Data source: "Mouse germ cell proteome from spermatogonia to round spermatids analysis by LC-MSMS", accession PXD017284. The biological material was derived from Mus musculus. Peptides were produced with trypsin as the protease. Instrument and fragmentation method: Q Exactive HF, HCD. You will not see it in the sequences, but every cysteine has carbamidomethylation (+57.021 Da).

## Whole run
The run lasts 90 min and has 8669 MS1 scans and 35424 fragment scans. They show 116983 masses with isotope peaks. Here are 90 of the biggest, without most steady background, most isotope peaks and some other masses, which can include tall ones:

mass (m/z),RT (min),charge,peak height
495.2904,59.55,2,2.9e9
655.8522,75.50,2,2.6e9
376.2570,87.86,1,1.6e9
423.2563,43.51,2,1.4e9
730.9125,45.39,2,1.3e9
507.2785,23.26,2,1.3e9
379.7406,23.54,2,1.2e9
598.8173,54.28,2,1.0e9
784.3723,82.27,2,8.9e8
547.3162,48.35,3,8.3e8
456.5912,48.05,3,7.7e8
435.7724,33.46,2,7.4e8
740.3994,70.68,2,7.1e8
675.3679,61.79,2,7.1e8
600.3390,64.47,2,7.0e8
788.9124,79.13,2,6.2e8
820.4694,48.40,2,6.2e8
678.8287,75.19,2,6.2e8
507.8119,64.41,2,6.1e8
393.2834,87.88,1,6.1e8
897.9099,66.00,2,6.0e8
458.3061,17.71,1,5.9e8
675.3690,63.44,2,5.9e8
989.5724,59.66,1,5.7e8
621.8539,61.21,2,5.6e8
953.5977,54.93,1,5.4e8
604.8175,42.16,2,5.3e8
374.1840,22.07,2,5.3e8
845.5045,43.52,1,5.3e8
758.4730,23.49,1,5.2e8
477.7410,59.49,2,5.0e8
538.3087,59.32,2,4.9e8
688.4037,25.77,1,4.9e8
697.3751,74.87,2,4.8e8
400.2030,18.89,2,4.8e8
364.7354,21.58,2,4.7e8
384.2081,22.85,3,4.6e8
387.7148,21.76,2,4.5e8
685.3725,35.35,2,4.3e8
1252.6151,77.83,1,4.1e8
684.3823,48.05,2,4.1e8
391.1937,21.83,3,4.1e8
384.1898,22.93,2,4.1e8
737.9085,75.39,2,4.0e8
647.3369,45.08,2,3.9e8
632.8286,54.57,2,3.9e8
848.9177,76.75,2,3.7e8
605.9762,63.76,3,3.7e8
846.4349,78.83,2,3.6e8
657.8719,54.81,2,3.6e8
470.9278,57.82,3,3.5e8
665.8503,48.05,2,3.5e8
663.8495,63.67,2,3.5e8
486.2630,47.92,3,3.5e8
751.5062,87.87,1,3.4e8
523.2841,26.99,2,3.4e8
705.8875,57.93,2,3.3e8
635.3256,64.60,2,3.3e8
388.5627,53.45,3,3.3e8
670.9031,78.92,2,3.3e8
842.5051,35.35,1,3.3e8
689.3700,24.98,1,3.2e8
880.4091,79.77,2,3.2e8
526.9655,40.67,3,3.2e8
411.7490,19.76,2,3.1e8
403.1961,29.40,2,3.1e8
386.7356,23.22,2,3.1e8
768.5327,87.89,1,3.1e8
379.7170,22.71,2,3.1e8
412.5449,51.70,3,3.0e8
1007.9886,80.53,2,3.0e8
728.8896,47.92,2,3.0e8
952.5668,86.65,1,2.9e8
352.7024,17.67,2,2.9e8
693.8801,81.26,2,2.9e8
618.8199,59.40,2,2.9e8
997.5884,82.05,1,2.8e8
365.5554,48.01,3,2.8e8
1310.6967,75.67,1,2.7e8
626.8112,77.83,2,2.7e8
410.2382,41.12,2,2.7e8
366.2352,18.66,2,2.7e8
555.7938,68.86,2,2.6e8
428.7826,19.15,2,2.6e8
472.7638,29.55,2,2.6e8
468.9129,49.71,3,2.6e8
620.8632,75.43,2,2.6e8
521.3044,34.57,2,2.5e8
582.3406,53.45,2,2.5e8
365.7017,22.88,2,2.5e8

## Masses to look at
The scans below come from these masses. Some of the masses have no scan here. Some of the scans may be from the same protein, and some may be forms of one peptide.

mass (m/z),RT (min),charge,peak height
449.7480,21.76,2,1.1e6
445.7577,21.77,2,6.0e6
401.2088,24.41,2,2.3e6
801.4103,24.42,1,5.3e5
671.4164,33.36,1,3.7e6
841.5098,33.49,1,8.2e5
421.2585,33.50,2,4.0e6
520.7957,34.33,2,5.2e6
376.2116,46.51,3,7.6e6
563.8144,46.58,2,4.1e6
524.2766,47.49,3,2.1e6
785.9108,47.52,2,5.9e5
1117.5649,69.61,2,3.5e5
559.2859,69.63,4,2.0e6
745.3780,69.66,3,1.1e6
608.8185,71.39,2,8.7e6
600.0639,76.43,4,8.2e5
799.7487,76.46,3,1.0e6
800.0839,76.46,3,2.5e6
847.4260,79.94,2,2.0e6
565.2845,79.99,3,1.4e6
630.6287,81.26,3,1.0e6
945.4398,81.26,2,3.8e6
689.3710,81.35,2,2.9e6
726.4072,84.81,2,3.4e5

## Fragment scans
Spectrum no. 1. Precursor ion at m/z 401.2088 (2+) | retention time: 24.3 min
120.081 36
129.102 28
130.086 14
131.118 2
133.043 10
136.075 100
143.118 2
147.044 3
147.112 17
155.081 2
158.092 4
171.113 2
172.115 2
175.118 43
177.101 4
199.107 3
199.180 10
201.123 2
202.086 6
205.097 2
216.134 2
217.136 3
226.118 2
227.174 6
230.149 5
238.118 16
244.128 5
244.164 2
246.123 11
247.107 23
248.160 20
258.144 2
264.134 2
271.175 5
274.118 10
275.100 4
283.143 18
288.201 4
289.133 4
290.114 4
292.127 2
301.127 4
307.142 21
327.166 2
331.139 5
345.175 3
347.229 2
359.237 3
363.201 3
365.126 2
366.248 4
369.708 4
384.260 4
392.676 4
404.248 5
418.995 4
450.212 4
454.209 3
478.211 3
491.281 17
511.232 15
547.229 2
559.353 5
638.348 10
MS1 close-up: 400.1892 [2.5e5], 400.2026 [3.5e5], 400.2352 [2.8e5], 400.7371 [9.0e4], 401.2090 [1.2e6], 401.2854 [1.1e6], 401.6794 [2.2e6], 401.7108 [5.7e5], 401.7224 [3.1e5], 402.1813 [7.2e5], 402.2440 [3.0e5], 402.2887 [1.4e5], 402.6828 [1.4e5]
Ion assignments:
  147.112 y1+
  248.160 y2+
  347.229 y3+
  404.248 y4+
  491.281 y5+
  638.348 y6+
  129.102 y1-H2O+
  130.086 y1-NH3+
  230.149 y2-H2O+
  283.143 a2+
  201.123 internal-VT
  226.118 internal-SGV-H2O
  244.128 internal-SGV
  258.144 internal-GVT
  274.118 internal-FSG-H2O
  292.127 internal-FSG
  345.175 internal-SGVT
  120.081 imm. F
  136.075 imm. Y
Peptide matches:
1. YFSGVTK | 0.99
From: tRNA (guanine(10)-N(2))-methyltransferase TRMT11 (Trmt11, Q9CWH5)

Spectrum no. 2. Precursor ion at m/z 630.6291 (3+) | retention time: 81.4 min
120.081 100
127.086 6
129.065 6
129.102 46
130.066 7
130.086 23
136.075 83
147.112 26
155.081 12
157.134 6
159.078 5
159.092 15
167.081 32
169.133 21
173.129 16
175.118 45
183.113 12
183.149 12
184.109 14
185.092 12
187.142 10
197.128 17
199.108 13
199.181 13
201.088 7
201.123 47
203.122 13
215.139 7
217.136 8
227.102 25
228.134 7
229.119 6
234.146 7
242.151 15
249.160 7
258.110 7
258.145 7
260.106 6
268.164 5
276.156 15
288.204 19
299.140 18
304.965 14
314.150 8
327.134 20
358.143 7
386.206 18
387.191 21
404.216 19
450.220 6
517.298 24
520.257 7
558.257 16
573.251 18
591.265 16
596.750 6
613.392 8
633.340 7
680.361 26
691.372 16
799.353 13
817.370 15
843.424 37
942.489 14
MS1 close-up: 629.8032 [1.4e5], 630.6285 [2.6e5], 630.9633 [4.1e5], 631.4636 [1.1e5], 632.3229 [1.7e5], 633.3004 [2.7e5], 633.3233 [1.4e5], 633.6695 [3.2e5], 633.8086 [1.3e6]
Ion assignments:
  147.112 y1+
  276.156 y2+
  404.216 y3+
  517.298 y4+
  680.361 y5+
  843.424 y6+
  942.489 y7+
  260.106 b2+
  591.265 b5+
  129.102 y1-H2O+
  130.086 y1-NH3+
  258.145 y2-H2O+
  130.066 y2-NH3++
  386.206 y3-H2O+
  387.191 y3-NH3+
  573.251 b5-H2O+
  799.353 b7-H2O+
  167.081 internal-PS-H2O
  185.092 internal-PS
  199.108 internal-PE-CO
  227.102 internal-PE
  242.151 internal-IQ
  258.110 internal-QE
  299.140 internal-YY-CO
  327.134 internal-YY
  358.143 internal-PEM
  558.257 internal-PSFPE
  120.081 imm. F
  136.075 imm. Y
Peptide matches:
1. QMPSFPEMVYYIQEK | 0.99
From: Proteasome adapter and scaffold protein ECM29 (Ecpas, Q6PDI5)

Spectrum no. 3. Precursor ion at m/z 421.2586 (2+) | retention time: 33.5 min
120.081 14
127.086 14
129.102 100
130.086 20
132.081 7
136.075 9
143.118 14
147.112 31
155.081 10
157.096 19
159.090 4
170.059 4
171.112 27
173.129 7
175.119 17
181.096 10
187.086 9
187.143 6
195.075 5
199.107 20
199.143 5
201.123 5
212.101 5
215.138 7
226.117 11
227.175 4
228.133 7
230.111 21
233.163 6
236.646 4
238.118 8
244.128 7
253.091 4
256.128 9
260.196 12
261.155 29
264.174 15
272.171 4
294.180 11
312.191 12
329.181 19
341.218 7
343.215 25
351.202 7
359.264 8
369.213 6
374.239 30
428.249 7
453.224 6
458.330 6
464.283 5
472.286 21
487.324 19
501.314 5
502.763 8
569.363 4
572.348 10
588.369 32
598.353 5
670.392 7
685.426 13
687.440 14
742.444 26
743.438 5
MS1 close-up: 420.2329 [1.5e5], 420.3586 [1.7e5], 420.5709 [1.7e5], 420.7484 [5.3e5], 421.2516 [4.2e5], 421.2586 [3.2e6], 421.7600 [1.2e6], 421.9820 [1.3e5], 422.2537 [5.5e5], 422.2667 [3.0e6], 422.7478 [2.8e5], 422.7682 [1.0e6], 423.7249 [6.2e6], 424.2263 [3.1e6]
Ion assignments:
  147.112 y1+
  261.155 y2+
  374.239 y3+
  487.324 y4+
  588.369 y5+
  685.426 y6+
  343.215 y6++
  742.444 y7+
  157.096 b2+
  130.086 y1-NH3+
  244.128 y2-NH3+
  129.102 a2+
  127.086 internal-GP-CO
  155.081 internal-GP
  171.112 internal-PT-CO
  181.096 internal-PT-H2O
  187.143 internal-TI-CO
  199.107 internal-PT
  215.138 internal-TI
  227.175 internal-IL
  228.133 internal-LN
  238.118 internal-GPT-H2O
  256.128 internal-GPT
  294.180 internal-PTI-H2O
  312.191 internal-PTI
  341.218 internal-ILN
  369.213 internal-GPTI
Peptide matches:
1. VGPTILNK | 0.99
From: Folliculin (Flcn, Q8QZS3)

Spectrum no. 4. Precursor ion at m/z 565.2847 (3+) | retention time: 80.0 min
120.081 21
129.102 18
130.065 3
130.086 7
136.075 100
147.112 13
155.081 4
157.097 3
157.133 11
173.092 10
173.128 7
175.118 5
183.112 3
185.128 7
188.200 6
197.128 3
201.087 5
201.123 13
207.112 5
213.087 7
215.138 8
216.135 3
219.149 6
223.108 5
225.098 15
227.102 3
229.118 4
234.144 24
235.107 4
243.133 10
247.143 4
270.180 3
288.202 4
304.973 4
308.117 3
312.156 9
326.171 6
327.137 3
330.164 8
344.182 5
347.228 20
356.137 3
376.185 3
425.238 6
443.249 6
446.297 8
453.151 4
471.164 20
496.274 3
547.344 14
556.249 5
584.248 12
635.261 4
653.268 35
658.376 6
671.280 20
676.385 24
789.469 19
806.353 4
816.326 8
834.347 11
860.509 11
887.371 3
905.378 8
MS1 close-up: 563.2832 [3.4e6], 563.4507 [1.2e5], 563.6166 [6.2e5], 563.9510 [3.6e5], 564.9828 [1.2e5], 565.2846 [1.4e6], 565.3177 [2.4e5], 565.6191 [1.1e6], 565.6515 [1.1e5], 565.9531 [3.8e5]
Ion assignments:
  147.112 y1+
  234.144 y2+
  347.228 y3+
  446.297 y4+
  547.344 y5+
  676.385 y6+
  789.469 y7+
  860.509 y8+
  225.098 b2+
  356.137 b3+
  471.164 b4+
  584.248 b5+
  671.280 b6+
  834.347 b7+
  905.378 b8+
  129.102 y1-H2O+
  130.086 y1-NH3+
  216.135 y2-H2O+
  215.138 y4-NH3++
  658.376 y6-H2O+
  453.151 b4-H2O+
  653.268 b6-H2O+
  327.137 b6-H2O++
  816.326 b7-H2O+
  887.371 b8-H2O+
  806.353 a7+
  157.133 internal-AL-CO
  173.128 internal-LS-CO
  183.112 internal-LS-H2O
  185.128 internal-AL
  201.123 internal-LS
  207.112 internal-YA-CO
  229.118 internal-DL
  235.107 internal-YA
  243.133 internal-LE
  312.156 internal-ETV-H2O
  326.171 internal-LET-H2O
  330.164 internal-ETV
  344.182 internal-LET
  443.249 internal-LETV
  136.075 imm. Y
Peptide matches:
1. HSMDLSYALETVLSK | 0.99
From: Protein AAR2 homolog (Aar2, Q9D2V5)

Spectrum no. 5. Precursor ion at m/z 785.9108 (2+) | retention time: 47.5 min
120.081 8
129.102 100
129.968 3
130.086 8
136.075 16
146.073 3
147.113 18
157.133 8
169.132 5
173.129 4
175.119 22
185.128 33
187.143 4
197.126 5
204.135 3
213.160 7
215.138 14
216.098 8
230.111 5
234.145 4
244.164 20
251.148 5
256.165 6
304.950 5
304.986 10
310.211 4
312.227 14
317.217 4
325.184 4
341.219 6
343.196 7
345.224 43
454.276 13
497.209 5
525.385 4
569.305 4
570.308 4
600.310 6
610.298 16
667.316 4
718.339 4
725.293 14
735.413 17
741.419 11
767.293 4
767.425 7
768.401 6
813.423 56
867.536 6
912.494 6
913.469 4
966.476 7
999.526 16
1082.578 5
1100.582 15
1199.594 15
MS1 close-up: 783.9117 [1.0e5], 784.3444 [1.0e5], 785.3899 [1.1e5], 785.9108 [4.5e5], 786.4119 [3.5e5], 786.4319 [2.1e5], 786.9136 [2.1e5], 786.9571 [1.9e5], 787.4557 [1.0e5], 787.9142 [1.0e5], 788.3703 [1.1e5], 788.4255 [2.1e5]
Ion assignments:
  147.113 y1+
  204.135 y2+
  317.217 y3+
  454.276 y4+
  569.305 y5+
  813.423 y7+
  912.494 y8+
  999.526 y9+
  1100.582 y10+
  185.128 b2+
  256.165 b3+
  343.196 b4+
  129.102 y1-H2O+
  130.086 y1-NH3+
  325.184 b4-H2O+
  157.133 a2+
  230.111 internal-AAS
  610.298 internal-PFDHL
  667.316 internal-PFDHLG
  120.081 imm. F
Peptide matches:
1. LAASQTSVPFDHLGK | 0.99
From: Casein kinase I isoform epsilon (Csnk1e, Q9JMK2)

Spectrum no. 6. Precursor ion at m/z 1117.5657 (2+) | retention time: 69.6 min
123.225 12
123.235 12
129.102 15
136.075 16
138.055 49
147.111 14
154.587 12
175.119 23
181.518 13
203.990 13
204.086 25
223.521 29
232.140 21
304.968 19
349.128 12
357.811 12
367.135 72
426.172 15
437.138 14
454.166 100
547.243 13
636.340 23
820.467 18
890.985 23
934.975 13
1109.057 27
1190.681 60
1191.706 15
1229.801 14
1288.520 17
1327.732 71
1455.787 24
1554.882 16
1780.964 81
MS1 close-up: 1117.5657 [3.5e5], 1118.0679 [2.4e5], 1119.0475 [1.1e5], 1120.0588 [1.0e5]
Ion assignments:
  175.119 y1+
  232.140 y2+
  636.340 y6+
  820.467 y8+
  1190.681 y12+
  1327.732 y13+
  1455.787 y14+
  1554.882 y15+
  1780.964 y17+
  890.985 y17++
  367.135 b3+
  454.166 b4+
  349.128 b3-H2O+
  437.138 b4-NH3+
  426.172 a4+
  1109.057 parent-NH3++
Peptide matches:
1. DNHSPEVQHGSLLALGFTVGR | 0.99
From: Proteasome adapter and scaffold protein ECM29 (Ecpas, Q6PDI5)

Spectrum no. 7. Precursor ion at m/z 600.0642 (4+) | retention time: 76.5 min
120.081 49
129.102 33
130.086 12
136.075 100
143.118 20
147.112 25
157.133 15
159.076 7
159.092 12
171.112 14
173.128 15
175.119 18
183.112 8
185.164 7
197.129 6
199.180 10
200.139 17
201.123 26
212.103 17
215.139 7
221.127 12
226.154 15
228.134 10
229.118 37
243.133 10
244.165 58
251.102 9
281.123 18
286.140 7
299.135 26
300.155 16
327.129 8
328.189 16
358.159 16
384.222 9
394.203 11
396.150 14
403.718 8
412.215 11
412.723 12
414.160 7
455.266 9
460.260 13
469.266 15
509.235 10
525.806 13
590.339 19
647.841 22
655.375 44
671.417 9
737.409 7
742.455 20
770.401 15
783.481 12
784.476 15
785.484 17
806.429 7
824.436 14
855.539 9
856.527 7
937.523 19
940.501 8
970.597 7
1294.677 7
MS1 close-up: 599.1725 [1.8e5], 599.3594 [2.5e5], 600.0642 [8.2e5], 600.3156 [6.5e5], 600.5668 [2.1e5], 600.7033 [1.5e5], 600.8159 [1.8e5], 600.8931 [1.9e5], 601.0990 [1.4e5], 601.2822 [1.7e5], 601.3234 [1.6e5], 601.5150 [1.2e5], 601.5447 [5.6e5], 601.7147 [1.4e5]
Ion assignments:
  147.112 y1+
  244.165 y2+
  655.375 y6+
  328.189 y6++
  770.401 y7+
  940.501 y9+
  226.154 b2+
  590.339 b5+
  737.409 b6+
  824.436 b7+
  412.723 b7++
  937.523 b8+
  469.266 b8++
  525.806 b9++
  1294.677 b11+
  647.841 b11++
  129.102 y1-H2O+
  130.086 y1-NH3+
  806.429 b7-H2O+
  403.718 b7-H2O++
  460.260 b8-H2O++
  143.118 internal-GL-CO
  171.112 internal-GL
  173.128 internal-SI-CO
  183.112 internal-SI-H2O
  201.123 internal-SI
  212.103 internal-PN
  215.139 internal-LE-CO
  229.118 internal-LD
  243.133 internal-LE
  281.123 internal-PNS-H2O
  286.140 internal-GLD
  299.135 internal-PNS
  327.129 internal-DPN
  358.159 internal-LED
  412.215 internal-PNSI
  414.160 internal-DPNS
  120.081 imm. F
  136.075 imm. Y
Peptide matches:
1. KPQHVFSILEDYGLDPNSIPK | 0.99
From: tRNA (guanine(10)-N(2))-methyltransferase TRMT11 (Trmt11, Q9CWH5)

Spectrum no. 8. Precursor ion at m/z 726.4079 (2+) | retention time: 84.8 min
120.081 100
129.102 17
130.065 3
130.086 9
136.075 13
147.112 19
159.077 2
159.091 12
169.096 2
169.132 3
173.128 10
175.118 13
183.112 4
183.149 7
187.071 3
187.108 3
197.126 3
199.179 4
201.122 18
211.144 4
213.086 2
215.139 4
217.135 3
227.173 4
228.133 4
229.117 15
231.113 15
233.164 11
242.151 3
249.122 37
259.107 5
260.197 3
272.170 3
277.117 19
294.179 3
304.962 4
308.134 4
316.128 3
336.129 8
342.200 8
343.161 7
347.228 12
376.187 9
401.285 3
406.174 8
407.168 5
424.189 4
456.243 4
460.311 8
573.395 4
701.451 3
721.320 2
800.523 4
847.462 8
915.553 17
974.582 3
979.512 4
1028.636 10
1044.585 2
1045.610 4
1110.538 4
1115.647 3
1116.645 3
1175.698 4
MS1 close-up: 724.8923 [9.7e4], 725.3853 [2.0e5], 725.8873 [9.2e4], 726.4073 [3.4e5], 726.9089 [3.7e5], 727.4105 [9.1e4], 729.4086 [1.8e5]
Ion assignments:
  147.112 y1+
  260.197 y2+
  347.228 y3+
  460.311 y4+
  573.395 y5+
  701.451 y6+
  800.523 y7+
  915.553 y8+
  1028.636 y9+
  1175.698 y10+
  277.117 b2+
  424.189 b3+
  129.102 y1-H2O+
  130.086 y1-NH3+
  259.107 b2-H2O+
  406.174 b3-H2O+
  249.122 a2+
  173.128 internal-LS-CO
  183.112 internal-LS-H2O
  199.179 internal-IL-CO
  201.122 internal-LS
  227.173 internal-IL
  228.133 internal-VQ
  229.117 internal-LD
  242.151 internal-QI
  343.161 internal-DVQ
  376.187 internal-FLD
  456.243 internal-LDVQ
  120.081 imm. F
Peptide matches:
1. EFFLDVQILSLK | 0.99
From: PWWP domain-containing DNA repair factor 3A (Pwwp3a, Q6DID5)

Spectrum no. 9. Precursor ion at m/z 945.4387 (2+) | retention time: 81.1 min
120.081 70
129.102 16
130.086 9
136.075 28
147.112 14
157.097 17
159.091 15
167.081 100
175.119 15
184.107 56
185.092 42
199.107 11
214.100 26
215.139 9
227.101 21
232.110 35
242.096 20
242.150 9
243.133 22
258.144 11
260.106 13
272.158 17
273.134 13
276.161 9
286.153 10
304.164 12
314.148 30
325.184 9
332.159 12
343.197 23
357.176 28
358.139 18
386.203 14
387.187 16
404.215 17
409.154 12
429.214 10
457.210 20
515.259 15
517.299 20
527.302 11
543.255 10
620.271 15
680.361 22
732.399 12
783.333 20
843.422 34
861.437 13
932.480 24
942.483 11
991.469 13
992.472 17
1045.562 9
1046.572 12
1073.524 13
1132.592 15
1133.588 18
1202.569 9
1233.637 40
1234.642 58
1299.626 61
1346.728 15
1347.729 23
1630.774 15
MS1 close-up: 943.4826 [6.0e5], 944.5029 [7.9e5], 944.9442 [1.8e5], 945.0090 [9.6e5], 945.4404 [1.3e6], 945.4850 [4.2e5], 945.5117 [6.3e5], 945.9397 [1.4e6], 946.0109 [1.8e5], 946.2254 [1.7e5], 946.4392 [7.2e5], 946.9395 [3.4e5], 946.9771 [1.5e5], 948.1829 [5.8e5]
Same neutral mass as scan 2, in a different charge state and at about the same time. Recurring here: that scan's b2+, y1+, y3+, y4+, y5+, y6+ and y7+.
Ion assignments:
  147.112 y1+
  404.215 y3+
  517.299 y4+
  680.361 y5+
  843.422 y6+
  942.483 y7+
  1073.524 y8+
  1202.569 y9+
  1299.626 y10+
  1630.774 y13+
  260.106 b2+
  129.102 y1-H2O+
  130.086 y1-NH3+
  258.144 y2-H2O+
  386.203 y3-H2O+
  387.187 y3-NH3+
  242.096 b2-H2O+
  232.110 a2+
  314.148 internal-PSF-H2O
  332.159 internal-PSF
  358.139 internal-PEM
  429.214 internal-PSFP
  457.210 internal-PEMV
  620.271 internal-PEMVY
  783.333 internal-PEMVYY
  120.081 imm. F
  136.075 imm. Y
Peptide matches:
1. QMPSFPEMVYYIQEK | 0.99
From: Proteasome adapter and scaffold protein ECM29 (Ecpas, Q6PDI5)
Probable co-eluting peptide: LENWITSLAESQLQTR (2+), giving y1+ 175.119, b2+ 243.133, b3+ 357.176, b4+ 543.255, y6+ 732.399, y7+ 861.437, y8+ 932.480, y9+ 1045.562, y10+ 1132.592, y11+ 1233.637, y12+ 1346.728

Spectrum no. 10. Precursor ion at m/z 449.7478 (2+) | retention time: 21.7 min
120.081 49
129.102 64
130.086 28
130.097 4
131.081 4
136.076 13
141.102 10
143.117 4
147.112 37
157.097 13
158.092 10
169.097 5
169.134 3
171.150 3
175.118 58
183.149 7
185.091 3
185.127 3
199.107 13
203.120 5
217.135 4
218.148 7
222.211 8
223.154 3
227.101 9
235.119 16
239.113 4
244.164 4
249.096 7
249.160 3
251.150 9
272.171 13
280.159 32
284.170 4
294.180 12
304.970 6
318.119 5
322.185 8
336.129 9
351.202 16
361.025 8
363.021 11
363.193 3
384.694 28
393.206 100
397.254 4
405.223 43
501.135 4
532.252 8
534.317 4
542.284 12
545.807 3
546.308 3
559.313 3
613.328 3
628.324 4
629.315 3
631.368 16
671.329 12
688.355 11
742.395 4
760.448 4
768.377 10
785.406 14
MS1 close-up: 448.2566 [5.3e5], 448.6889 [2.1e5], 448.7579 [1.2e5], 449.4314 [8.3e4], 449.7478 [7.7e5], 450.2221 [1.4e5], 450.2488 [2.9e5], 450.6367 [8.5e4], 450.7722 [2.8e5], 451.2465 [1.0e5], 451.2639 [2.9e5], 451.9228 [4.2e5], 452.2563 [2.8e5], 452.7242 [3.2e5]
Ion assignments:
  175.118 y1+
  272.171 y2+
  559.313 y4+
  280.159 y4++
  688.355 y5+
  785.406 y6+
  393.206 y6++
  158.092 y1-NH3+
  542.284 y4-NH3+
  671.329 y5-NH3+
  768.377 y6-NH3+
  384.694 y6-NH3++
  183.149 a2+
Peptide matches:
1. LPEMRPR | 0.95
From: Protein AAR2 homolog (Aar2, Q9D2V5)

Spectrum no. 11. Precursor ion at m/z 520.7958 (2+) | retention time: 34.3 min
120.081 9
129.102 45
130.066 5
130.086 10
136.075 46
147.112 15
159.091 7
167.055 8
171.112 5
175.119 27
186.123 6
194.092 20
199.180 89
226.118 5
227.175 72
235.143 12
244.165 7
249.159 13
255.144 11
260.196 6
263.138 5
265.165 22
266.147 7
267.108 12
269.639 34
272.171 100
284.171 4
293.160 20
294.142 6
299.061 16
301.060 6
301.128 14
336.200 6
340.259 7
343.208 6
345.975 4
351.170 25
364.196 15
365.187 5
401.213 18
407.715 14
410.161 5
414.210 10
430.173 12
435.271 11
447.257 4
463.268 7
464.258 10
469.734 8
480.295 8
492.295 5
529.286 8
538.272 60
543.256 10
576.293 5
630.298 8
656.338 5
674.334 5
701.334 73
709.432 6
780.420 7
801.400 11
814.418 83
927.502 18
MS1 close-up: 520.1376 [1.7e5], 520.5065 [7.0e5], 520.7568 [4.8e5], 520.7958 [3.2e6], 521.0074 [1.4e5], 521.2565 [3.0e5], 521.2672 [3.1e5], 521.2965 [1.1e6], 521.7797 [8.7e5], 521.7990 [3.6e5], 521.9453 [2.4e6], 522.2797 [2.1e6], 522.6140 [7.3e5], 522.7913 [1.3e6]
Ion assignments:
  175.119 y1+
  272.171 y2+
  401.213 y3+
  538.272 y4+
  269.639 y4++
  701.334 y5+
  351.170 y5++
  814.418 y6+
  407.715 y6++
  927.502 y7+
  464.258 y7++
  227.175 b2+
  340.259 b3+
  255.144 y2-NH3+
  199.180 a2+
  267.108 internal-HE
  301.128 internal-YH
  414.210 internal-LYH
  430.173 internal-YHE
  543.256 internal-LYHE
  136.075 imm. Y
Peptide matches:
1. ILLYHEPR | 0.99
From: PWWP domain-containing DNA repair factor 3A (Pwwp3a, Q6DID5)

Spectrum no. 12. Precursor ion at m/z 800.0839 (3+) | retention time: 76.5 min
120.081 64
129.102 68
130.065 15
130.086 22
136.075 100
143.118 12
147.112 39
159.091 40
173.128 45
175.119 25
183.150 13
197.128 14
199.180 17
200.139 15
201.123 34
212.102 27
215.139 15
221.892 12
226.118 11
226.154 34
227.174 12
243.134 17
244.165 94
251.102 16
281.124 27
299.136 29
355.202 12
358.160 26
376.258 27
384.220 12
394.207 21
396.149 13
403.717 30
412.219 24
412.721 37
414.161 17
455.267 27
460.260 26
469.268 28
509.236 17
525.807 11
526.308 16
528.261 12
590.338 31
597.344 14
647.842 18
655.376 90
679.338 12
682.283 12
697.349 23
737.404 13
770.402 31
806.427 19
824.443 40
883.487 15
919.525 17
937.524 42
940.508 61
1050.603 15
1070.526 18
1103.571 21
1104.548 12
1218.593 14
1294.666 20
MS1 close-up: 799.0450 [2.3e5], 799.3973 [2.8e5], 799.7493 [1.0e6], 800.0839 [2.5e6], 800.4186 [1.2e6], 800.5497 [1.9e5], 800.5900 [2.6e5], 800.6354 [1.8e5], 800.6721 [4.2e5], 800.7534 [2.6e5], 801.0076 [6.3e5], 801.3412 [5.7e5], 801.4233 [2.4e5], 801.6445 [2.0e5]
Ion assignments:
  147.112 y1+
  244.165 y2+
  655.376 y6+
  770.402 y7+
  883.487 y8+
  940.508 y9+
  1103.571 y10+
  1218.593 y11+
  226.154 b2+
  590.338 b5+
  737.404 b6+
  824.443 b7+
  412.721 b7++
  937.524 b8+
  469.268 b8++
  1050.603 b9+
  525.807 b9++
  1294.666 b11+
  647.842 b11++
  129.102 y1-H2O+
  130.086 y1-NH3+
  806.427 b7-H2O+
  403.717 b7-H2O++
  460.260 b8-H2O++
  173.128 internal-SI-CO
  199.180 internal-IL-CO
  201.123 internal-SI
  212.102 internal-PN
  215.139 internal-LE-CO
  226.118 internal-PQ
  227.174 internal-IL
  243.134 internal-LE
  281.124 internal-PNS-H2O
  299.136 internal-PNS
  358.160 internal-LED
  412.219 internal-PNSI
  414.161 internal-DPNS
  120.081 imm. F
  136.075 imm. Y
  526.308 b9++ M+1
Peptide matches:
1. KPQHVFSILEDYGLDPNSIPK via the M+1 peak | 0.99
From: tRNA (guanine(10)-N(2))-methyltransferase TRMT11 (Trmt11, Q9CWH5)

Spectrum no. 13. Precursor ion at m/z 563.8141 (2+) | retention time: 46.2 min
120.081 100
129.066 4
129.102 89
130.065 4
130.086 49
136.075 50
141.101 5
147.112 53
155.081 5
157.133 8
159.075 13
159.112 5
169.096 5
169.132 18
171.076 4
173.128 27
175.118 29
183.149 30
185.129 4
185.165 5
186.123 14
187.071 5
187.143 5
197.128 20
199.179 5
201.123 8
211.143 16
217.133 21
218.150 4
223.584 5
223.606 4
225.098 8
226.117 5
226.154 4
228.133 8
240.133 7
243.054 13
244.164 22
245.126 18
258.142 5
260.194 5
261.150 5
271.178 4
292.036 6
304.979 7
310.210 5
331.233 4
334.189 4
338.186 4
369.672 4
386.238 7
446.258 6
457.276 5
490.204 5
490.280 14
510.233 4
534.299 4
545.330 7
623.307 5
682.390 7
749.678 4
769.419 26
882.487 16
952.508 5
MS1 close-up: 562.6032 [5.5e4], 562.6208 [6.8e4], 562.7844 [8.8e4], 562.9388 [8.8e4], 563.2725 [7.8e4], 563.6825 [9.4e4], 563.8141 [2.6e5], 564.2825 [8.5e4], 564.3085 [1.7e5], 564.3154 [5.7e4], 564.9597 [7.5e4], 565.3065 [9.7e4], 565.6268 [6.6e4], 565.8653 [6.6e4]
Ion assignments:
  147.112 y1+
  260.194 y2+
  331.233 y3+
  446.258 y4+
  545.330 y5+
  682.390 y6+
  769.419 y7+
  882.487 y8+
  490.280 y9++
  245.126 b2+
  129.102 y1-H2O+
  130.086 y1-NH3+
  217.133 a2+
  534.299 internal-PLSHV
  120.081 imm. F
Peptide matches:
1. FPLSHVDALK | 0.99
From: Ribosomal oxygenase 2 (Riox2, Q8CD15)

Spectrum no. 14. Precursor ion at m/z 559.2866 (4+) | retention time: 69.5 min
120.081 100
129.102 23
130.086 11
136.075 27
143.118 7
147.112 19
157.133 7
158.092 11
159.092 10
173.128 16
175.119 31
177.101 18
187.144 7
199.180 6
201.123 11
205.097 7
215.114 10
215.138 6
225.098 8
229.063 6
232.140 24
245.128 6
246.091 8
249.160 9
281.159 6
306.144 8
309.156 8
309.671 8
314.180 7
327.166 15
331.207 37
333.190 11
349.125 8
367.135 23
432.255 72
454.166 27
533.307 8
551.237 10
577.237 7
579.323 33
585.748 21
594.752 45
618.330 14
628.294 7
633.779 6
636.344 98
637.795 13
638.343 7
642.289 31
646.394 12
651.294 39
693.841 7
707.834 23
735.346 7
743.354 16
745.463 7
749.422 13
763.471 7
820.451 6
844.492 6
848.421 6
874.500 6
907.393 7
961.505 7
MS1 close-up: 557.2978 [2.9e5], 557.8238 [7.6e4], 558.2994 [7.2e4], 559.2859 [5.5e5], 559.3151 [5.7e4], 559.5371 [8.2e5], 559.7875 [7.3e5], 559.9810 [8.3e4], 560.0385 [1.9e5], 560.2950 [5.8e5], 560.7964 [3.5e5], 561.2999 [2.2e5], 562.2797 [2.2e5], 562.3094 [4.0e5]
The same neutral mass as scan 6, in a different charge state and at about the same time. The peaks in common include that scan's b3+, b4+, y1+, y2+ and y6+.
Ion assignments:
  175.119 y1+
  232.140 y2+
  331.207 y3+
  432.255 y4+
  579.323 y5+
  636.344 y6+
  749.422 y7+
  367.135 b3+
  454.166 b4+
  907.393 b8+
  551.237 b10++
  594.752 b11++
  651.294 b12++
  707.834 b13++
  743.354 b14++
  158.092 y1-NH3+
  215.114 y2-NH3+
  314.180 y3-NH3+
  281.159 y5-H2O++
  618.330 y6-H2O+
  309.671 y6-H2O++
  349.125 b3-H2O+
  585.748 b11-H2O++
  642.289 b12-H2O++
  173.128 internal-SL-CO
  177.101 internal-GF-CO
  201.123 internal-SL
  205.097 internal-GF
  225.098 internal-HS
  306.144 internal-GFT
  120.081 imm. F
Peptide matches:
1. DNHSPEVQHGSLLALGFTVGR | 0.99
From: Proteasome adapter and scaffold protein ECM29 (Ecpas, Q6PDI5)

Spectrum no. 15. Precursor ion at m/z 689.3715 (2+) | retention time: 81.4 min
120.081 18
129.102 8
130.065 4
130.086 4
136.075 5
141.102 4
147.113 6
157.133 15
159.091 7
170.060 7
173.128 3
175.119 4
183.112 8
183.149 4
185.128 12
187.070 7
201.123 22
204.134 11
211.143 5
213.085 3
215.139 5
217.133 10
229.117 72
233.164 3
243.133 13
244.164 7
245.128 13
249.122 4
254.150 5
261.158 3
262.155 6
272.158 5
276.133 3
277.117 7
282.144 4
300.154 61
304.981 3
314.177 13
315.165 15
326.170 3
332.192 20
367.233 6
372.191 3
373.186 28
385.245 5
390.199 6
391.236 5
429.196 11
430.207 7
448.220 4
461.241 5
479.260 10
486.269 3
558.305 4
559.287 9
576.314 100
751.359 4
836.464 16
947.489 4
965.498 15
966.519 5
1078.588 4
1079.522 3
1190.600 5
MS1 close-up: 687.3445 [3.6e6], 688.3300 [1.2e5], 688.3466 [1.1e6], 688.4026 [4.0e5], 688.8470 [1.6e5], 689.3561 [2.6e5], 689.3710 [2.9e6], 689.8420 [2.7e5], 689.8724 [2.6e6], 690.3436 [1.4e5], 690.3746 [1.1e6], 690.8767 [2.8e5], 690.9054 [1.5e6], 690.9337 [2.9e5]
Ion assignments:
  147.113 y1+
  204.134 y2+
  332.192 y3+
  479.260 y4+
  576.314 y5+
  836.464 y7+
  965.498 y8+
  1078.588 y9+
  229.117 b2+
  300.154 b3+
  129.102 y1-H2O+
  130.086 y1-NH3+
  315.165 y3-NH3+
  559.287 y5-NH3+
  947.489 y8-H2O+
  282.144 b3-H2O+
  201.123 a2+
  272.158 a3+
  157.133 internal-AL-CO
  183.149 internal-LP-CO
  185.128 internal-AL
  187.070 internal-DA
  211.143 internal-LP
  215.139 internal-LE-CO
  217.133 internal-PF-CO
  233.164 internal-FL-CO
  243.133 internal-LE
  245.128 internal-PF
  249.122 internal-EF-CO
  261.158 internal-FL
  276.133 internal-FQ
  277.117 internal-EF
  372.191 internal-LEF-H2O
  373.186 internal-PFQ
  390.199 internal-LEF
  429.196 internal-DALE
  430.207 internal-PFQG
  461.241 internal-ALEF
  486.269 internal-LPFQ
  120.081 imm. F
Peptide matches:
1. IDALEFLPFQGK | 0.99
From: tRNA (guanine(10)-N(2))-methyltransferase TRMT11 (Trmt11, Q9CWH5)

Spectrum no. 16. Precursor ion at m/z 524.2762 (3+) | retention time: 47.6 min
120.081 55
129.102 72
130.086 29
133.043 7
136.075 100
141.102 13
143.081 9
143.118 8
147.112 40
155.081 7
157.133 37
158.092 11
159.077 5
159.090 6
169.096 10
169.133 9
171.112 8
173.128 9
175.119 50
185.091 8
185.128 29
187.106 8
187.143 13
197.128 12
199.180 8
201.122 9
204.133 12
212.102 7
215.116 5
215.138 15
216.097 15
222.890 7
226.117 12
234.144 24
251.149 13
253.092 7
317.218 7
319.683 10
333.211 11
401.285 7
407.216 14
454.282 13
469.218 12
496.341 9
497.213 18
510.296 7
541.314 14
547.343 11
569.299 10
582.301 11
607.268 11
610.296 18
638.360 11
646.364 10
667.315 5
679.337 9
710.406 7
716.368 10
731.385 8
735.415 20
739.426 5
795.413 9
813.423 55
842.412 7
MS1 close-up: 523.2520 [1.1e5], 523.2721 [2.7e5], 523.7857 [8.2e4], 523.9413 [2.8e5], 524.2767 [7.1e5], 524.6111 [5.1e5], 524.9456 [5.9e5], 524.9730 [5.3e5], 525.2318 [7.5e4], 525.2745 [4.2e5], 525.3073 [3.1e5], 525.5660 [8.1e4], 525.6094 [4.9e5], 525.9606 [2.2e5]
Same neutral mass as scan 5, at another charge and at about the same time. Recurring here: scan 5's b2+, y1+, y2+, y3+, y5+ and y7+.
Ion assignments:
  147.112 y1+
  204.133 y2+
  317.218 y3+
  569.299 y5+
  716.368 y6+
  813.423 y7+
  407.216 y7++
  185.128 b2+
  129.102 y1-H2O+
  130.086 y1-NH3+
  187.106 y2-NH3+
  795.413 y7-H2O+
  157.133 a2+
  497.213 internal-PFDH
  610.296 internal-PFDHL
  667.315 internal-PFDHLG
  120.081 imm. F
Peptide matches:
1. LAASQTSVPFDHLGK | 0.99
From: Casein kinase I isoform epsilon (Csnk1e, Q9JMK2)

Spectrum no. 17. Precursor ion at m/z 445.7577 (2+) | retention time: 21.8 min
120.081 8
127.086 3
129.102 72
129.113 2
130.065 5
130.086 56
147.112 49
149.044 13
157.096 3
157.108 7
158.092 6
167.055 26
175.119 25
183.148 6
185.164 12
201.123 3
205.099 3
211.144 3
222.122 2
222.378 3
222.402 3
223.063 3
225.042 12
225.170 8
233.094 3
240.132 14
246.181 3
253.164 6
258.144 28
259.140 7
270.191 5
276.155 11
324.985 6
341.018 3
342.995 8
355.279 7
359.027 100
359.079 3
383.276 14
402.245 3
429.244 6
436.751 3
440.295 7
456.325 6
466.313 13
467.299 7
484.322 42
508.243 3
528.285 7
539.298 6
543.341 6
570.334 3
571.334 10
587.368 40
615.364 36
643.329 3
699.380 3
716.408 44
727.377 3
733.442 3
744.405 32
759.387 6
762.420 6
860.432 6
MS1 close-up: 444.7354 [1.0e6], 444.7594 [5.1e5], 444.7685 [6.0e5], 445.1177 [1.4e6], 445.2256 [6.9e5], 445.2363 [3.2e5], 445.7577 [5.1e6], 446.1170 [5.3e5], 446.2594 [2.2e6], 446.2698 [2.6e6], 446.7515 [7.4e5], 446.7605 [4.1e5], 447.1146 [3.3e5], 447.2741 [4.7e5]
Ion assignments:
  147.112 y1+
  276.155 y2+
  508.243 y4+
  270.191 b2+
  383.276 b3+
  484.322 b4+
  615.364 b5+
  744.405 b6+
  129.102 y1-H2O+
  130.086 y1-NH3+
  258.144 y2-H2O+
  253.164 b2-NH3+
  466.313 b4-H2O+
  467.299 b4-NH3+
  727.377 b6-NH3+
  129.113 a1+
  355.279 a3+
  456.325 a4+
  587.368 a5+
  716.408 a6+
  436.751 parent-H2O++
  205.099 internal-TM-CO
  233.094 internal-TM
Peptide matches:
1. RLITMEK | 0.99
From: tRNA (guanine(10)-N(2))-methyltransferase TRMT11 (Trmt11, Q9CWH5)

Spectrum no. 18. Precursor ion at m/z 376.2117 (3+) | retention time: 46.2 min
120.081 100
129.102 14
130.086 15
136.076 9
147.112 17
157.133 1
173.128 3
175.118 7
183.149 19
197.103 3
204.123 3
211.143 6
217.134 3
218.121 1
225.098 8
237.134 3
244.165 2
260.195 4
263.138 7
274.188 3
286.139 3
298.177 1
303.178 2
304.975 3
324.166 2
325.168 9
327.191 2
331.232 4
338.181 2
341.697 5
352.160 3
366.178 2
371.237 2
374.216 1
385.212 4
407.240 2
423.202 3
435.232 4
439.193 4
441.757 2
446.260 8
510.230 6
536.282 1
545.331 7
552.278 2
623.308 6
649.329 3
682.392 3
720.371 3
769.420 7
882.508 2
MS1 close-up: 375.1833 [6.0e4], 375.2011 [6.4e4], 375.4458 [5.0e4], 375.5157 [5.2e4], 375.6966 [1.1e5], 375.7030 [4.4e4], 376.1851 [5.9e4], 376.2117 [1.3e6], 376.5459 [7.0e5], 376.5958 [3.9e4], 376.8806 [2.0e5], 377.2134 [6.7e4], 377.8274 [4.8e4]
The same neutral mass as scan 13, at another charge and at about the same time. The peaks in common include scan 13's y1+, y2+, y3+, y4+, y5+, y6+ and y7+.
Ion assignments:
  147.112 y1+
  260.195 y2+
  331.232 y3+
  446.260 y4+
  545.331 y5+
  682.392 y6+
  341.697 y6++
  769.420 y7+
  385.212 y7++
  882.508 y8+
  441.757 y8++
  327.191 y9+++
  129.102 y1-H2O+
  130.086 y1-NH3+
  217.134 a2+
  183.149 internal-PL-CO
  197.103 internal-SH-CO
  211.143 internal-PL
  225.098 internal-SH
  237.134 internal-HV
  286.139 internal-VDA
  298.177 internal-PLS
  324.166 internal-SHV
  338.181 internal-LSH
  352.160 internal-HVD
  435.232 internal-PLSH
  439.193 internal-SHVD
  649.329 internal-PLSHVD
  120.081 imm. F
Peptide matches:
1. FPLSHVDALK | 0.99
From: Ribosomal oxygenase 2 (Riox2, Q8CD15)

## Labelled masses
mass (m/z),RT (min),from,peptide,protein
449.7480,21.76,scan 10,LPEMRPR,Aar2
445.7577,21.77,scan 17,RLITMEK,Trmt11
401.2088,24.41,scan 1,YFSGVTK,Trmt11
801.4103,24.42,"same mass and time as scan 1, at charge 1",YFSGVTK,Trmt11
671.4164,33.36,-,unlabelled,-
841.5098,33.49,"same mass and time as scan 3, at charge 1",VGPTILNK,Flcn
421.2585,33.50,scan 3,VGPTILNK,Flcn
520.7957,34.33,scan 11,ILLYHEPR,Pwwp3a
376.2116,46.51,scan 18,FPLSHVDALK,Riox2
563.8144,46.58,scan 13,FPLSHVDALK,Riox2
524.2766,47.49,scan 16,LAASQTSVPFDHLGK,Csnk1e
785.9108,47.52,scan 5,LAASQTSVPFDHLGK,Csnk1e
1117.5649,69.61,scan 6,DNHSPEVQHGSLLALGFTVGR,Ecpas
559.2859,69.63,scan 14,DNHSPEVQHGSLLALGFTVGR,Ecpas
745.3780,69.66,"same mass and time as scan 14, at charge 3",DNHSPEVQHGSLLALGFTVGR,Ecpas
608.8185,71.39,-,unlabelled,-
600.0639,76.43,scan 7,KPQHVFSILEDYGLDPNSIPK,Trmt11
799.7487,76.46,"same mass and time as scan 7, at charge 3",KPQHVFSILEDYGLDPNSIPK,Trmt11
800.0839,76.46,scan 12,KPQHVFSILEDYGLDPNSIPK via the M+1 peak,Trmt11
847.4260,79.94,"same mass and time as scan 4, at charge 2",HSMDLSYALETVLSK,Aar2
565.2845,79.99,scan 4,HSMDLSYALETVLSK,Aar2
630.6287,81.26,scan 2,QMPSFPEMVYYIQEK,Ecpas
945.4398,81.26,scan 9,QMPSFPEMVYYIQEK,Ecpas
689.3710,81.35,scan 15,IDALEFLPFQGK,Trmt11
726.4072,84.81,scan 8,EFFLDVQILSLK,Pwwp3a

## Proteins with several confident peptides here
- Scans 1, 7, 12, 15 and 17: 4 peptides of tRNA (guanine(10)-N(2))-methyltransferase TRMT11 (Trmt11, Q9CWH5). These scans cover residues 128-139, 144-164, 406-412 and 443-449 of its 460 residues.
- Scans 2, 6, 9 and 14: 2 peptides of Proteasome adapter and scaffold protein ECM29 (Ecpas, Q6PDI5). These scans cover residues 548-562 and 737-757 of its 1840 residues.
- Scans 4 and 10: 2 peptides of Protein AAR2 homolog (Aar2, Q9D2V5). These scans cover residues 195-201 and 228-242 of its 384 residues.
- Scans 8 and 11: 2 peptides of PWWP domain-containing DNA repair factor 3A (Pwwp3a, Q6DID5). These scans cover residues 35-46 and 372-379 of its 682 residues.